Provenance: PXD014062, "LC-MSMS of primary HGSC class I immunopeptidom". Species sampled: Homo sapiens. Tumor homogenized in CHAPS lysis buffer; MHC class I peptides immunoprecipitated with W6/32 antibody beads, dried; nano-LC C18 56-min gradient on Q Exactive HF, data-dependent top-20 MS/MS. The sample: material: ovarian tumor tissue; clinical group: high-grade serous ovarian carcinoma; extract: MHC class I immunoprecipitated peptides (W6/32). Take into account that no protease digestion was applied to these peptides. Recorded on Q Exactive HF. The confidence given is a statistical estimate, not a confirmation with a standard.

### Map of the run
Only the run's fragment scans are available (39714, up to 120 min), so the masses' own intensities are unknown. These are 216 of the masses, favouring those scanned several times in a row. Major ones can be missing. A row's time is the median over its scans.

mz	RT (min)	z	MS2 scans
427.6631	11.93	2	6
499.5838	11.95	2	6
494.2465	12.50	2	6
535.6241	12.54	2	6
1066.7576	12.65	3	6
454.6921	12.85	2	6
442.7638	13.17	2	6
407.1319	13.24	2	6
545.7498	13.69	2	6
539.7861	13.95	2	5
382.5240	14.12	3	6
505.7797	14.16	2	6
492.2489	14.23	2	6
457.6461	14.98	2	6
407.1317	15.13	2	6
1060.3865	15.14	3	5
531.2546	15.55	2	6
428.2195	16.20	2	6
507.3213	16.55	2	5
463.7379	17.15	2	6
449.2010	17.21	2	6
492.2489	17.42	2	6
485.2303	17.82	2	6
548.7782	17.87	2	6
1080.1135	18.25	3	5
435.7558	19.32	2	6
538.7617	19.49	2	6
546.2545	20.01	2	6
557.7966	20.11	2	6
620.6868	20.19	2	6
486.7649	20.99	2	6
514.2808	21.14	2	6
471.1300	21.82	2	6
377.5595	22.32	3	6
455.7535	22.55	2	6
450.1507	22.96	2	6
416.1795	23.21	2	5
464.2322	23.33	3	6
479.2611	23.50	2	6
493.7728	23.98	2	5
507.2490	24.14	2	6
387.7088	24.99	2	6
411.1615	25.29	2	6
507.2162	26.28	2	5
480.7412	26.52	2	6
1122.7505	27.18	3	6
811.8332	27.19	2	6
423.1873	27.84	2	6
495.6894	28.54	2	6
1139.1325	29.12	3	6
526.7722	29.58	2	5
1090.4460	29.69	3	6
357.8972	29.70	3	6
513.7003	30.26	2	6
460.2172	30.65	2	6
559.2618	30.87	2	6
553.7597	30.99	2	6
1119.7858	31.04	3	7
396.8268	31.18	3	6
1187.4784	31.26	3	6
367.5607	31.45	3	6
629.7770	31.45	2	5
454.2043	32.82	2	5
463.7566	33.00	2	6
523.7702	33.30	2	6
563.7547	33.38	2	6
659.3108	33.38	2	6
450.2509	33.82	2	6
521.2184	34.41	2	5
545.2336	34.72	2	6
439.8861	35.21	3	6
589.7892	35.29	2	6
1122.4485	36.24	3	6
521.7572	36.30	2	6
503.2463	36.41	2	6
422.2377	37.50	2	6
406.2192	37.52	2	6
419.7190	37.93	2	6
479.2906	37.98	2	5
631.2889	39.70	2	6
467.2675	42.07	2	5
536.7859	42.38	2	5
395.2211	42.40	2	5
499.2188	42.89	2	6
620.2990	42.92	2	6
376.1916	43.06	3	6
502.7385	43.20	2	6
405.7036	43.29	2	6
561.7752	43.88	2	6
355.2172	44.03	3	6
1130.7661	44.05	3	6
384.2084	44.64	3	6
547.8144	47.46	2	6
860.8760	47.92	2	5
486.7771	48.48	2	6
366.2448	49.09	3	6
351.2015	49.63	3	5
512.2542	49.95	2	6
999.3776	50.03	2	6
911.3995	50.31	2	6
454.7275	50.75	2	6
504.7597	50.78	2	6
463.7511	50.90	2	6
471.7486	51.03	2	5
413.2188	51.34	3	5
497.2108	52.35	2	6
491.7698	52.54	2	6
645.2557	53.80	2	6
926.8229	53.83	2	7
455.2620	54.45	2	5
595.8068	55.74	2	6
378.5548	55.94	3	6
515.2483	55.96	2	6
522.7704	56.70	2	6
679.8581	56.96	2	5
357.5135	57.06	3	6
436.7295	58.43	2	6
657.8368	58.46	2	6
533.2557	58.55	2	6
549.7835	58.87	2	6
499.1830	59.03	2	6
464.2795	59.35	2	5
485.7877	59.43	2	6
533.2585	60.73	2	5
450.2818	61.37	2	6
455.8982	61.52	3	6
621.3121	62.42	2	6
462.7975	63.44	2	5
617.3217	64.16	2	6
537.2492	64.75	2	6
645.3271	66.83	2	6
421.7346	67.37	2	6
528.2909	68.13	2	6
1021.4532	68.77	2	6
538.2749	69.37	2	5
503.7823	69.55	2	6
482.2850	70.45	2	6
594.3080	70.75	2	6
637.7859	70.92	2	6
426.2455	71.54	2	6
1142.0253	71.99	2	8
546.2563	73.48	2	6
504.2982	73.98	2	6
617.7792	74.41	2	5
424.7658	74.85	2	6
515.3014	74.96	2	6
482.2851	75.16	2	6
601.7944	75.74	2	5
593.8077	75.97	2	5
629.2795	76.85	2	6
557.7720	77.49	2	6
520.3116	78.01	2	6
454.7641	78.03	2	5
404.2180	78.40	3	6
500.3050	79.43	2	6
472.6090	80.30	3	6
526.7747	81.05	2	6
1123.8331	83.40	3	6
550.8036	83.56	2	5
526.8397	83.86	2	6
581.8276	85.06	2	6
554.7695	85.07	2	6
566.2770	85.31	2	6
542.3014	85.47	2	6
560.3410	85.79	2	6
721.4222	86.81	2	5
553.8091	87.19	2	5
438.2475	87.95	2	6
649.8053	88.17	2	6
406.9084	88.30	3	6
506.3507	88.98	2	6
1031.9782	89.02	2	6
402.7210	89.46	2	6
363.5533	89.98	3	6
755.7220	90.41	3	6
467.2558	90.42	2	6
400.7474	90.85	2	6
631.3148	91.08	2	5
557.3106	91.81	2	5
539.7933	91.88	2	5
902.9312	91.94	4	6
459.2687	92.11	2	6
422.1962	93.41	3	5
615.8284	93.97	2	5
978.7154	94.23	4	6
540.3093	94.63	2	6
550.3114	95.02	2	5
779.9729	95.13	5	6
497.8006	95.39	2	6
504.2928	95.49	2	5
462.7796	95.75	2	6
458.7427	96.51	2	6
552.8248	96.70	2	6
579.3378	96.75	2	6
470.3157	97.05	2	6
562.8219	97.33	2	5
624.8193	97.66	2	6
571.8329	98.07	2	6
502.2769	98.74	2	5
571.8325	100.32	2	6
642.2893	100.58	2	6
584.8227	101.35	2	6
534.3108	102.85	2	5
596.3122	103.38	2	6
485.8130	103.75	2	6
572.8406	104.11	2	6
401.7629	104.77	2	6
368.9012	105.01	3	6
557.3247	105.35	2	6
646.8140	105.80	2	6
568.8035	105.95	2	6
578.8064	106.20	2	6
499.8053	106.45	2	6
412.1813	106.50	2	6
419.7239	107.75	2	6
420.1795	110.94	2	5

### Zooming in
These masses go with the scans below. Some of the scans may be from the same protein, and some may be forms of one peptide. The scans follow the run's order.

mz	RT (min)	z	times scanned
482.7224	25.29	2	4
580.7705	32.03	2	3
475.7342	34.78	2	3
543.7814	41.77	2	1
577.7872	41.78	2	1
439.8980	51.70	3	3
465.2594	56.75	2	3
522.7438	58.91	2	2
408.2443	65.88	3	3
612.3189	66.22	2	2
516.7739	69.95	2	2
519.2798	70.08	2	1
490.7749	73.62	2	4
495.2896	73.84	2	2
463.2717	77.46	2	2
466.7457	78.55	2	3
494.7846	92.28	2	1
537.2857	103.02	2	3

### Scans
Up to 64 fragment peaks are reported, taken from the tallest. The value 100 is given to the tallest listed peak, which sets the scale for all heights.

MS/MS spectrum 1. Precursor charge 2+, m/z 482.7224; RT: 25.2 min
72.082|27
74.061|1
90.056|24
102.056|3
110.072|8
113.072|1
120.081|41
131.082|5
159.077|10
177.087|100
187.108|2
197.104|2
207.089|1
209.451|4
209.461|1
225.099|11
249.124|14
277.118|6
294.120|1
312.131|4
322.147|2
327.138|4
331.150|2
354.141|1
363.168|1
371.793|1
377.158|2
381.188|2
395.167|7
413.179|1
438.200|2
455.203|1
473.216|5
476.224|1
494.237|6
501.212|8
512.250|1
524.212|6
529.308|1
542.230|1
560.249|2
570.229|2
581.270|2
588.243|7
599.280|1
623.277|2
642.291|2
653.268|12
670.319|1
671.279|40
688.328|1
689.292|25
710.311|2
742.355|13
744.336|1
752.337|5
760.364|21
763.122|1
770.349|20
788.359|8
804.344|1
Match: FESHSTVSA
Confidence: 0.99
Protein: Mucin-16 (MUC16, Q8WXI7)
Identified fragments:
mz,ion
72.082,imm. V
74.061,imm. T
90.056,y1
102.056,imm. E
110.072,imm. H
120.081,imm. F
159.077,y2-H2O
177.087,y2
187.108,internal VS
197.104,internal SH-CO
207.089,internal SH-H2O
225.099,internal SH
249.124,a2
277.118,b2
294.120,internal SHS-H2O
312.131,internal SHS
354.141,internal ESH
413.179,internal SHST
438.200,b8 2+
473.216,a4
501.212,b4
560.249,a5
570.229,b5-H2O
588.243,b5
670.319,y7-H2O
671.279,b6-H2O
688.328,y7
689.292,b6
760.364,a7
770.349,b7-H2O
788.359,b7

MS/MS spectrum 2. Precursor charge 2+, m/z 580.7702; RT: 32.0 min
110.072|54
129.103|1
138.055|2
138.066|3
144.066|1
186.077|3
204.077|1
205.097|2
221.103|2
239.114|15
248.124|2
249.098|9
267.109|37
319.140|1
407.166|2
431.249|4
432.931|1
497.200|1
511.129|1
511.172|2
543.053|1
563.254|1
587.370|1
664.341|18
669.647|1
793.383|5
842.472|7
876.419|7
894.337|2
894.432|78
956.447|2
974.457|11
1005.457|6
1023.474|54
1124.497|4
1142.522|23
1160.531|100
Match: HETETRTTW
Confidence: 0.99
Protein: Mucin-16 (MUC16, Q8WXI7)
Identified fragments:
mz,ion
110.072,imm. H
205.097,y1
239.114,a2
267.109,b2
497.200,b4
664.341,y5
793.383,y6
876.419,y7-H2O
894.432,y7
956.447,b8
1005.457,y8-H2O
1023.474,y8
1160.531,precursor

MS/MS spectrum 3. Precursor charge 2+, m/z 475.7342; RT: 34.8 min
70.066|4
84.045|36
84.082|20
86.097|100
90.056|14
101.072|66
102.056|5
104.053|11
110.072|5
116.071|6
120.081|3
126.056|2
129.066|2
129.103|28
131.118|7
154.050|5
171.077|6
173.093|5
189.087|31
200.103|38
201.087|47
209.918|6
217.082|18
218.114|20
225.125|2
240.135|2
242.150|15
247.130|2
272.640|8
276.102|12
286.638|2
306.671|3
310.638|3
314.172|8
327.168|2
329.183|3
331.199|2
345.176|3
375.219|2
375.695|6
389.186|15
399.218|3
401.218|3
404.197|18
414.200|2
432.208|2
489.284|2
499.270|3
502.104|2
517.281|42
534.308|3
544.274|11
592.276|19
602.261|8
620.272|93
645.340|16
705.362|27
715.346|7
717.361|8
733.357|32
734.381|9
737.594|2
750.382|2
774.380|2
Match: SEKSGMLQA
Confidence: 0.99
Protein: Nucleoprotein TPR (TPR, P12270)
Identified fragments:
mz,ion
84.045,imm. E-H2O
84.082,imm. K-NH3
86.097,imm. L/I
90.056,y1
101.072,imm. Q
102.056,imm. E
104.053,imm. M
189.087,a2
200.103,y2-H2O
201.087,y2-NH3
217.082,b2
218.114,y2
242.150,internal LQ
276.102,internal SGM
310.638,b6 2+
314.172,y3-NH3
327.168,b3-H2O
331.199,y3
345.176,b3
389.186,internal SGML
404.197,internal KSGM
414.200,b4-H2O
432.208,b4
592.276,a6
602.261,b6-H2O
620.272,b6
705.362,a7
715.346,b7-H2O
717.361,y7-NH3
733.357,b7
734.381,y7

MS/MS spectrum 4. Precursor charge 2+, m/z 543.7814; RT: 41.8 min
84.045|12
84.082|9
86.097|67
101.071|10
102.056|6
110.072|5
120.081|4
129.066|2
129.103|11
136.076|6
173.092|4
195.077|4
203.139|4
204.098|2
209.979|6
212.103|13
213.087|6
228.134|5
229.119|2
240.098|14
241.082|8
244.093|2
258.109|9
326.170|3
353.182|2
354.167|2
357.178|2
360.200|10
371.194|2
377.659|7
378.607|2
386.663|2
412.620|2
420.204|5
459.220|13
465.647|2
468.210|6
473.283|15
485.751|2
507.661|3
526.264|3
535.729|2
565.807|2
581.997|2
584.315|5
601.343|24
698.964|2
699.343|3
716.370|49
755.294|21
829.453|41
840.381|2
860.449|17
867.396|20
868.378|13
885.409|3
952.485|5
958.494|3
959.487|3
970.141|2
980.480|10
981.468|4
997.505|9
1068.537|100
Match: QEIDQLRNA
Confidence: 0.99
Protein: Progesterone-induced-blocking factor 1 (PIBF1, Q8WXW3)
Identified fragments:
mz,ion
84.045,imm. E-H2O
86.097,imm. L/I
101.071,a1
102.056,imm. E
204.098,y2
229.119,internal ID
240.098,b2-H2O
241.082,b2-NH3
244.093,internal DQ
258.109,b2
353.182,b3-H2O
354.167,b3-NH3
357.178,internal IDQ
360.200,y3
371.194,b3
468.210,b4-H2O
473.283,y4
584.315,y5-NH3
601.343,y5
699.343,y6-NH3
716.370,y6
829.453,y7
958.494,y8
980.480,b8-NH3
997.505,b8

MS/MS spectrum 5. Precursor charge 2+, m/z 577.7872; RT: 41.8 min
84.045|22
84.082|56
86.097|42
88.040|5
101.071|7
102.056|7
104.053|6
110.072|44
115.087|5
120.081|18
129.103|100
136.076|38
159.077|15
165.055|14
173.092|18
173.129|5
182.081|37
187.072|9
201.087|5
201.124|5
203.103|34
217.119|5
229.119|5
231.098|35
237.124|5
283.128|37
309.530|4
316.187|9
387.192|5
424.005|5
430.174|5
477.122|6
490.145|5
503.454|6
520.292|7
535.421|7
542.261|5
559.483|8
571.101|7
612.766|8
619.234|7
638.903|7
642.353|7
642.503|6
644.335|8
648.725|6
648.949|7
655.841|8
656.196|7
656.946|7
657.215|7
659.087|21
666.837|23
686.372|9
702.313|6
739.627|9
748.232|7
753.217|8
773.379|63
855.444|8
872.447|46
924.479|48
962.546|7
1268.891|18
Match: TEVSRAEVTY
Confidence: 0.95
Protein: Mucin-16 (MUC16, Q8WXI7)
Identified fragments:
mz,ion
84.045,imm. E-H2O
102.056,imm. E
136.076,imm. Y
182.081,y1
203.103,a2
231.098,b2
283.128,y2
387.192,b7 2+
644.335,b6
773.379,b7
872.447,b8
924.479,y8

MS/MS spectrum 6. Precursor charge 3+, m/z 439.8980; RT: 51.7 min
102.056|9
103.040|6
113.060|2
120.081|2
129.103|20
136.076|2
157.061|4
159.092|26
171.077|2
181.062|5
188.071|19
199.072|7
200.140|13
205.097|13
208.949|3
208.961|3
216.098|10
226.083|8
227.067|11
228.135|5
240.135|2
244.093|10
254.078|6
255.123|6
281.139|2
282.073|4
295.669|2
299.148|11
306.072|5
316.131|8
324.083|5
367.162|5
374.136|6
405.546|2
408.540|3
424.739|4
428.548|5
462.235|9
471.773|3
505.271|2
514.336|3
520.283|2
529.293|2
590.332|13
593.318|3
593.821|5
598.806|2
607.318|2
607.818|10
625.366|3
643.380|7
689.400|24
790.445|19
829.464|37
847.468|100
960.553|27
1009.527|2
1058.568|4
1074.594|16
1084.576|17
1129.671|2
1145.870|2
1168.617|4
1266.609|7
Match: NENLGTVKKEW
Confidence: 0.99
Protein: Early endosome antigen 1 (EEA1, Q15075)
Identified fragments:
mz,ion
102.056,imm. E
159.092,imm. W
200.140,internal NL-CO
205.097,y1
216.098,a2
226.083,b2-H2O
227.067,b2-NH3
228.135,internal NL
244.093,b2
295.669,y4 2+
316.131,y2-H2O
462.235,y3
471.773,y8-H2O 2+
529.293,y9-NH3 2+
590.332,y4
593.318,y10-H2O 2+
689.400,y5
790.445,y6
829.464,y7-H2O
847.468,y7
960.553,y8
1074.594,y9

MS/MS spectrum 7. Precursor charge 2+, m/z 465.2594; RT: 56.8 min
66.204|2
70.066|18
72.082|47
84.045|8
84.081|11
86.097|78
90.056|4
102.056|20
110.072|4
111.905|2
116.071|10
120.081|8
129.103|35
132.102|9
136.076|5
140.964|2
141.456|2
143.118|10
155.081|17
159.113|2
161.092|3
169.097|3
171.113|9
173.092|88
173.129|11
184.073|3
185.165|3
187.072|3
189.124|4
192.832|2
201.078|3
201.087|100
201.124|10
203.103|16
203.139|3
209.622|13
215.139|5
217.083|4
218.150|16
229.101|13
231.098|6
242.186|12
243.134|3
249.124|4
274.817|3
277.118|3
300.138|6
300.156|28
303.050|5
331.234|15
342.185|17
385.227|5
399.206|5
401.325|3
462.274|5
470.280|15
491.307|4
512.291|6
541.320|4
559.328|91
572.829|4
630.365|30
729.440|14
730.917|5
Match: AEVAPMLKA
Confidence: 0.99
Protein: Kelch-like protein 21 (KLHL21, Q9UJP4)
Identified fragments:
mz,ion
70.066,imm. P
72.082,imm. V
84.045,imm. E-H2O
84.081,imm. K-NH3
86.097,imm. L/I
90.056,y1
102.056,imm. E
143.118,internal VA-CO
169.097,internal AP
171.113,internal VA
173.092,a2
201.087,b2
201.124,y2-NH3
218.150,y2
229.101,internal PM
242.186,internal LK
300.138,internal APM
300.156,b3
331.234,y3
342.185,internal PML
399.206,internal VAPM
462.274,y4
470.280,internal PMLK
559.328,y5
630.365,y6
729.440,y7

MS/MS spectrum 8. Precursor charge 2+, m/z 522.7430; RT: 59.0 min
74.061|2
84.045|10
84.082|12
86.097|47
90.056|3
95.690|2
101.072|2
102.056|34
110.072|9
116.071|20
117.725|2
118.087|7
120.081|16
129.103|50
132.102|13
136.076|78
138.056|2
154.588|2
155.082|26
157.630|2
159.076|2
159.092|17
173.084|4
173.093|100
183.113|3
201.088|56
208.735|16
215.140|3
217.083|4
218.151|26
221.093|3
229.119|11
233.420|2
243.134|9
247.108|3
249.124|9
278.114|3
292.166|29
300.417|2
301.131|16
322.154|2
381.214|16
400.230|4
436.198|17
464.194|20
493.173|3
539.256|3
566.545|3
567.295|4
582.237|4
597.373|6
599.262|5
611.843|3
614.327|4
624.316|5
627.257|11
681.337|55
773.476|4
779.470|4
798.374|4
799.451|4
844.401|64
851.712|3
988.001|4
Match: AEYGGWYKA
Confidence: 0.99
Protein: Kinesin light chain 4 (KLC4, Q9NSK0)
Identified fragments:
mz,ion
84.045,imm. E-H2O
84.082,imm. K-NH3
90.056,y1
102.056,imm. E
136.076,imm. Y
159.092,imm. W
173.093,a2
201.088,b2
218.151,y2
221.093,internal YG
278.114,internal YGG
292.166,internal YK
301.131,internal GGW
381.214,y3
464.194,internal YGGW
567.295,y4
624.316,y5
681.337,y6
844.401,y7

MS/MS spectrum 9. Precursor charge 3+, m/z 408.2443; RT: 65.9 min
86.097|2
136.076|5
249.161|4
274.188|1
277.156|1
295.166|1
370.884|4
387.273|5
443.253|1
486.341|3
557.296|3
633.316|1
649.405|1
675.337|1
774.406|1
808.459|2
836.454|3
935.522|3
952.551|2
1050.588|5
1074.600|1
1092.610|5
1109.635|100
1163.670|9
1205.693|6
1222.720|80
Match: RRFNYVVRL
Confidence: 0.90
Protein: F-box only protein 32 (FBXO32, Q969P5)
Identified fragments:
mz,ion
86.097,imm. L/I
136.076,imm. Y
387.273,y3
443.253,b3-NH3
486.341,y4
557.296,b4-NH3
649.405,y5
808.459,a6
836.454,b6
935.522,b7
1074.600,b8-NH3
1222.720,precursor

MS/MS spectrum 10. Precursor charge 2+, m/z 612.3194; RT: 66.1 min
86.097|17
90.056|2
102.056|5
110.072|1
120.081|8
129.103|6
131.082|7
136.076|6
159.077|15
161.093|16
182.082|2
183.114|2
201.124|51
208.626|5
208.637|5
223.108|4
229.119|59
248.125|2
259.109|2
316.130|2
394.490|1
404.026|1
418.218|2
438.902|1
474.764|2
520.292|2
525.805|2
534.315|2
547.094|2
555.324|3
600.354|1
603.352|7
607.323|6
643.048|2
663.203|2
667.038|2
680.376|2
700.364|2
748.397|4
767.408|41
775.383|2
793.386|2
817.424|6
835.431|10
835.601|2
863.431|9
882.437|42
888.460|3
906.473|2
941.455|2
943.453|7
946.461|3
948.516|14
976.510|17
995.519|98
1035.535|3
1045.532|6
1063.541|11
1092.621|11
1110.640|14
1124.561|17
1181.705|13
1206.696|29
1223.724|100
Match: VELDSRYLSAA
Confidence: 0.99
Protein: BAR/IMD domain-containing adapter protein 2 (BAIAP2, Q9UQB8)
Identified fragments:
mz,ion
86.097,imm. L/I
90.056,y1
102.056,imm. E
131.082,internal SA-CO
136.076,imm. Y
159.077,internal SA
161.093,y2
201.124,a2
229.119,b2
248.125,y3
520.292,internal SRYL
680.376,y6
700.364,b6
767.408,y7
835.431,a7
863.431,b7
882.437,y8
948.516,a8
976.510,b8
995.519,y9
1045.532,b9-H2O
1063.541,b9
1124.561,y10

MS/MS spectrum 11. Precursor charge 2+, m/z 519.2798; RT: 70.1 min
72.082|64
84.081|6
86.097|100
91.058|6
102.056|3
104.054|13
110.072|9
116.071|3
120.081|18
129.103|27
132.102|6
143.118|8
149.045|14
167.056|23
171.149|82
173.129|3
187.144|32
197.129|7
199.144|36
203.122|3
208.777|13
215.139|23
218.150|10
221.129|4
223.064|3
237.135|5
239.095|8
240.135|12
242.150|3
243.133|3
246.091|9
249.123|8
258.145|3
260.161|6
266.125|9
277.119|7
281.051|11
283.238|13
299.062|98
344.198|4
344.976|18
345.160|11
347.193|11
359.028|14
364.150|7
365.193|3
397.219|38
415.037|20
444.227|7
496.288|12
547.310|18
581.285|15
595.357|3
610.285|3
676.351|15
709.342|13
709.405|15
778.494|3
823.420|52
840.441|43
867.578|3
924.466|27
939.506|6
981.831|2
Match: ITFESIEKA
Confidence: 0.99
Protein: Plasminogen receptor (KT) (PLGRKT, Q9HBL7)
Identified fragments:
mz,ion
84.081,imm. K-NH3
86.097,imm. L/I
102.056,imm. E
120.081,imm. F
187.144,a2
197.129,b2-H2O
215.139,b2
218.150,y2
344.198,b3-H2O
347.193,y3
364.150,internal FES
547.310,y5
676.351,y6
823.420,y7
924.466,y8
Probably co-isolated: VVMNVVHQL [z=2] - y1 132.102, b2 199.144, y2 260.161, y3 397.219, b4 444.227, y4 496.288, y5 595.357, y6 709.405, y7 840.441, y8 939.506

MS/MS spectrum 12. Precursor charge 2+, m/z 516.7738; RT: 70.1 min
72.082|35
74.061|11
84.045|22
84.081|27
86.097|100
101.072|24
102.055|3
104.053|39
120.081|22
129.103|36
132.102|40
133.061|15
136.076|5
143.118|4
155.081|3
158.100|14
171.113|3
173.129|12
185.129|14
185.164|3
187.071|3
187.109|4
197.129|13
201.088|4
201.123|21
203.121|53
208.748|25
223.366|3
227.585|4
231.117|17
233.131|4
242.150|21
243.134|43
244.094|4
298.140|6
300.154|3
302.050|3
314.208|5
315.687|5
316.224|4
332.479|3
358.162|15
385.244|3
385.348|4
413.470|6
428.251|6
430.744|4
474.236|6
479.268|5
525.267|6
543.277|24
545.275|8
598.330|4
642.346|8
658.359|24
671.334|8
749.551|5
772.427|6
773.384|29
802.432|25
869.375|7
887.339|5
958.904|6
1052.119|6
Match: MVKDALDQL
Confidence: 0.99
Protein: Cilia- and flagella-associated protein 298 (CFAP298, P57076)
Identified fragments:
mz,ion
72.082,imm. V
84.045,imm. Q-NH3
84.081,imm. K-NH3
86.097,imm. L/I
101.072,imm. Q
104.053,imm. M
132.102,y1
185.129,internal AL
187.071,internal DA
203.121,a2
231.117,b2
242.150,y2-H2O
243.134,y2-NH3
244.094,internal DQ
300.154,internal DAL
358.162,y3-NH3
428.251,internal KDAL
474.236,b4
545.275,b5
658.359,b6
773.384,b7
802.432,y7

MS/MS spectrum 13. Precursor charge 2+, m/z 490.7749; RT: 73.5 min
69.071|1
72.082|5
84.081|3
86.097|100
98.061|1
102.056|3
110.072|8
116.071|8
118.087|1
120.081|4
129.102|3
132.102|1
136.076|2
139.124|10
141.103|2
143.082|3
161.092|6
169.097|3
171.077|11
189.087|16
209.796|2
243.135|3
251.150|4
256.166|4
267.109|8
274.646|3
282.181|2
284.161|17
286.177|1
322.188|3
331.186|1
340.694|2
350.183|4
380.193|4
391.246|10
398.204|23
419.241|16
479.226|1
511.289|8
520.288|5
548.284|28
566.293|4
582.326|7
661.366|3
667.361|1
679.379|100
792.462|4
Match: STIPALHEI
Confidence: 0.99
Protein: Mucin-16 (MUC16, Q8WXI7)
Identified fragments:
mz,ion
86.097,imm. L/I
102.056,imm. E
110.072,imm. H
132.102,y1
141.103,internal PA-CO
161.092,a2
169.097,internal PA
171.077,b2-H2O
189.087,b2
243.135,y2-H2O
251.150,internal LH
267.109,internal HE
282.181,internal IPA
284.161,b3-H2O
322.188,internal ALH
331.186,y6-H2O 2+
380.193,y3-H2O
398.204,y3
419.241,internal PALH
511.289,y4
548.284,internal PALHE
582.326,y5
661.366,y6-H2O
679.379,y6
792.462,y7

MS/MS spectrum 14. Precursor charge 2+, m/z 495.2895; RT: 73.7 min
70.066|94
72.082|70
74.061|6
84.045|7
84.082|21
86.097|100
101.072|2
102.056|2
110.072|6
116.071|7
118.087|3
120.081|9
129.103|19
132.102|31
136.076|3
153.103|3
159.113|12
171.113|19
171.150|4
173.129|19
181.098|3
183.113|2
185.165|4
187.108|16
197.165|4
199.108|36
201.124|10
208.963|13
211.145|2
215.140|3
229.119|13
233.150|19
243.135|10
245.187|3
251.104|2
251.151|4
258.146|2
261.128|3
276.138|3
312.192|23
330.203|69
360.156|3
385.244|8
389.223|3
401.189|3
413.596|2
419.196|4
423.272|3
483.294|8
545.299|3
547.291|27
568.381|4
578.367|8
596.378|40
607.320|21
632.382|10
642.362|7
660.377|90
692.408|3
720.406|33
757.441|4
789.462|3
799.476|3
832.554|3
Match: KM[Oxidation]ISAIPTL
Confidence: 0.99
Protein: Mucin-16 (MUC16, Q8WXI7)
Identified fragments:
mz,ion
70.066,imm. P
74.061,imm. T
84.082,imm. K-NH3
86.097,imm. L/I
132.102,y1
171.113,internal PT-CO
173.129,internal IS-CO
181.098,internal PT-H2O
183.113,internal IS-H2O
199.108,internal PT
201.124,internal IS
211.145,internal IP
215.140,y2-H2O
233.150,y2
261.128,internal M[Oxidation]I
276.138,b2
312.192,y3-H2O
330.203,y3
385.244,internal ISAI
389.223,b3
419.196,internal M[Oxidation]ISA
483.294,b5-CH4SO
547.291,b5
596.378,b6-CH4SO
632.382,a6
642.362,b6-H2O
660.377,b6

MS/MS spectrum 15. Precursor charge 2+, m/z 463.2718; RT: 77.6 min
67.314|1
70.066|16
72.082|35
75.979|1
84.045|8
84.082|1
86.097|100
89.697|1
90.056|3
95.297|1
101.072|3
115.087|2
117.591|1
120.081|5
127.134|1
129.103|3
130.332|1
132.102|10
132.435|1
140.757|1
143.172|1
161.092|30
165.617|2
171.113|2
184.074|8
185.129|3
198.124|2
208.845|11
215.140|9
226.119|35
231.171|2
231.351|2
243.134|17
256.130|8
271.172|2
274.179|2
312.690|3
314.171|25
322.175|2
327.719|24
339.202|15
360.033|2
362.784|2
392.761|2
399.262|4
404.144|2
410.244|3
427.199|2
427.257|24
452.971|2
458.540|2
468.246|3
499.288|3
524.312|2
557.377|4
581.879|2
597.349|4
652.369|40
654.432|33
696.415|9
Match: LEALPQIAA
Confidence: 0.99
Protein: Flotillin-2 (FLOT2, Q14254)
Identified fragments:
mz,ion
70.066,imm. P
84.045,imm. E-H2O
86.097,imm. L/I
90.056,y1
101.072,imm. Q
161.092,y2
185.129,internal AL
198.124,internal PQ-CO
215.140,a2
226.119,internal PQ
243.134,b2
274.179,y3
314.171,b3
339.202,internal LPQ
399.262,a4
410.244,internal ALPQ
427.257,b4
499.288,y5
524.312,b5
652.369,b6

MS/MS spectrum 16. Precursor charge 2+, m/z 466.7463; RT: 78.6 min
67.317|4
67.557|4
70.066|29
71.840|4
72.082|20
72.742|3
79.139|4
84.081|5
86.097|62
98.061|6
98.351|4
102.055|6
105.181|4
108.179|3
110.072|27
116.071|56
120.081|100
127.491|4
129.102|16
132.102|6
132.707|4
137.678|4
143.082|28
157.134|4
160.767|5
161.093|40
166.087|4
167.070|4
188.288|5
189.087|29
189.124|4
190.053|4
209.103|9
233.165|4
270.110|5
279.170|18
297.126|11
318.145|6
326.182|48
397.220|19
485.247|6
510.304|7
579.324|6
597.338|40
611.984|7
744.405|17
Match: STFSLAHGL
Confidence: 0.99
Protein: Mucin-16 (MUC16, Q8WXI7)
Identified fragments:
mz,ion
86.097,imm. L/I
110.072,imm. H
120.081,imm. F
132.102,y1
161.093,a2
189.087,b2
189.124,y2
209.103,internal AH
318.145,b3-H2O
326.182,y3
397.220,y4
510.304,y5
579.324,y6-H2O
597.338,y6
744.405,y7

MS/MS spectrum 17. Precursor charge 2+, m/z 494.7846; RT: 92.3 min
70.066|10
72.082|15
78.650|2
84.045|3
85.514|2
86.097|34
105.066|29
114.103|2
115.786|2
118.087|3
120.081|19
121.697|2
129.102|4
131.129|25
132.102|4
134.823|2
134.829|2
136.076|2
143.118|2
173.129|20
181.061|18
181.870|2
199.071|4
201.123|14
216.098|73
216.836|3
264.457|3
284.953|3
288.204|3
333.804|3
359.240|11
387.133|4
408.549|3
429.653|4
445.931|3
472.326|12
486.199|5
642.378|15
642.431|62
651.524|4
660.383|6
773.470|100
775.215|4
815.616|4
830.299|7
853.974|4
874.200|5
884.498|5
Match: SQMGLLARL
Confidence: 0.99
Protein: Centrosomal protein of 104 kDa (CEP104, O60308)
Identified fragments:
mz,ion
84.045,imm. Q-NH3
86.097,imm. L/I
132.102,y1
199.071,b2-NH3
216.098,b2
288.204,y2
359.240,y3
387.133,b4-NH3
472.326,y4
642.431,y6
773.470,y7
884.498,y8-NH3

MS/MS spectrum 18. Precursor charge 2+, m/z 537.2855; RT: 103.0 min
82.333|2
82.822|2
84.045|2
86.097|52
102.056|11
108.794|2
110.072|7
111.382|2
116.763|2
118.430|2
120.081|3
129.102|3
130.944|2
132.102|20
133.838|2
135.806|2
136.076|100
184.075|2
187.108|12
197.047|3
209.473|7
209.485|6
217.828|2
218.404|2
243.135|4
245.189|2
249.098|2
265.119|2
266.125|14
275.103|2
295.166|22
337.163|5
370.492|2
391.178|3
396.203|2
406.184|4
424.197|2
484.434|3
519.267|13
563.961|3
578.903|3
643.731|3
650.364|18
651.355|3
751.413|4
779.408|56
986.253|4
Match: HQASILEYL
Confidence: 0.99
Protein: Centrosomal protein of 104 kDa (CEP104, O60308)
Identified fragments:
mz,ion
84.045,imm. E-H2O
86.097,imm. L/I
102.056,imm. E
110.072,imm. H
132.102,y1
136.076,imm. Y
243.135,internal LE
249.098,b2-NH3
266.125,b2
295.166,y2
337.163,b3
396.203,a4
406.184,b4-H2O
424.197,b4
519.267,b5-H2O
650.364,b6
751.413,a7
779.408,b7

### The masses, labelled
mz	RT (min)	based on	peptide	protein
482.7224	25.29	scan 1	FESHSTVSA	MUC16
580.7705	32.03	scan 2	HETETRTTW	MUC16
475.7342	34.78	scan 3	SEKSGMLQA	TPR
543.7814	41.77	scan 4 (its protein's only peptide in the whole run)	QEIDQLRNA	PIBF1 (rests on one peptide)
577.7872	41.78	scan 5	TEVSRAEVTY	MUC16
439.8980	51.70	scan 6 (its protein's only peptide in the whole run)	NENLGTVKKEW	EEA1 (rests on one peptide)
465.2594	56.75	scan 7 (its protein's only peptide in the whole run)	AEVAPMLKA	KLHL21 (rests on one peptide)
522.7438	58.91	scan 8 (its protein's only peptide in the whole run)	AEYGGWYKA	KLC4 (rests on one peptide)
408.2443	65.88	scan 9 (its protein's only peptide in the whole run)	RRFNYVVRL	FBXO32 (rests on one peptide)
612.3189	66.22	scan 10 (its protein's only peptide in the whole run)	VELDSRYLSAA	BAIAP2 (rests on one peptide)
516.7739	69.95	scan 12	MVKDALDQL	CFAP298
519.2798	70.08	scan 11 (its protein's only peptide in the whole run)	ITFESIEKA	PLGRKT (rests on one peptide)
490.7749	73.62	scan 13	STIPALHEI	MUC16
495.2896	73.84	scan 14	KM[Oxidation]ISAIPTL	MUC16
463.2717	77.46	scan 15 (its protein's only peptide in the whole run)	LEALPQIAA	FLOT2 (rests on one peptide)
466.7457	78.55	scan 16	STFSLAHGL	MUC16
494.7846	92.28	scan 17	SQMGLLARL	CEP104
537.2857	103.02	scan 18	HQASILEYL	CEP104

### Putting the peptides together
- Scans 1, 2, 5, 13, 14 and 16: 6 peptides of Mucin-16 (MUC16, Q8WXI7). These scans cover residues 4842-4850, 6106-6115, 6651-6659, 10343-10351, 10675-10683 and 11190-11198 of its 14507 residues.
- Scans 17 and 18: 2 peptides of Centrosomal protein of 104 kDa (CEP104, O60308). These scans cover residues 586-594 and 640-648 of its 925 residues.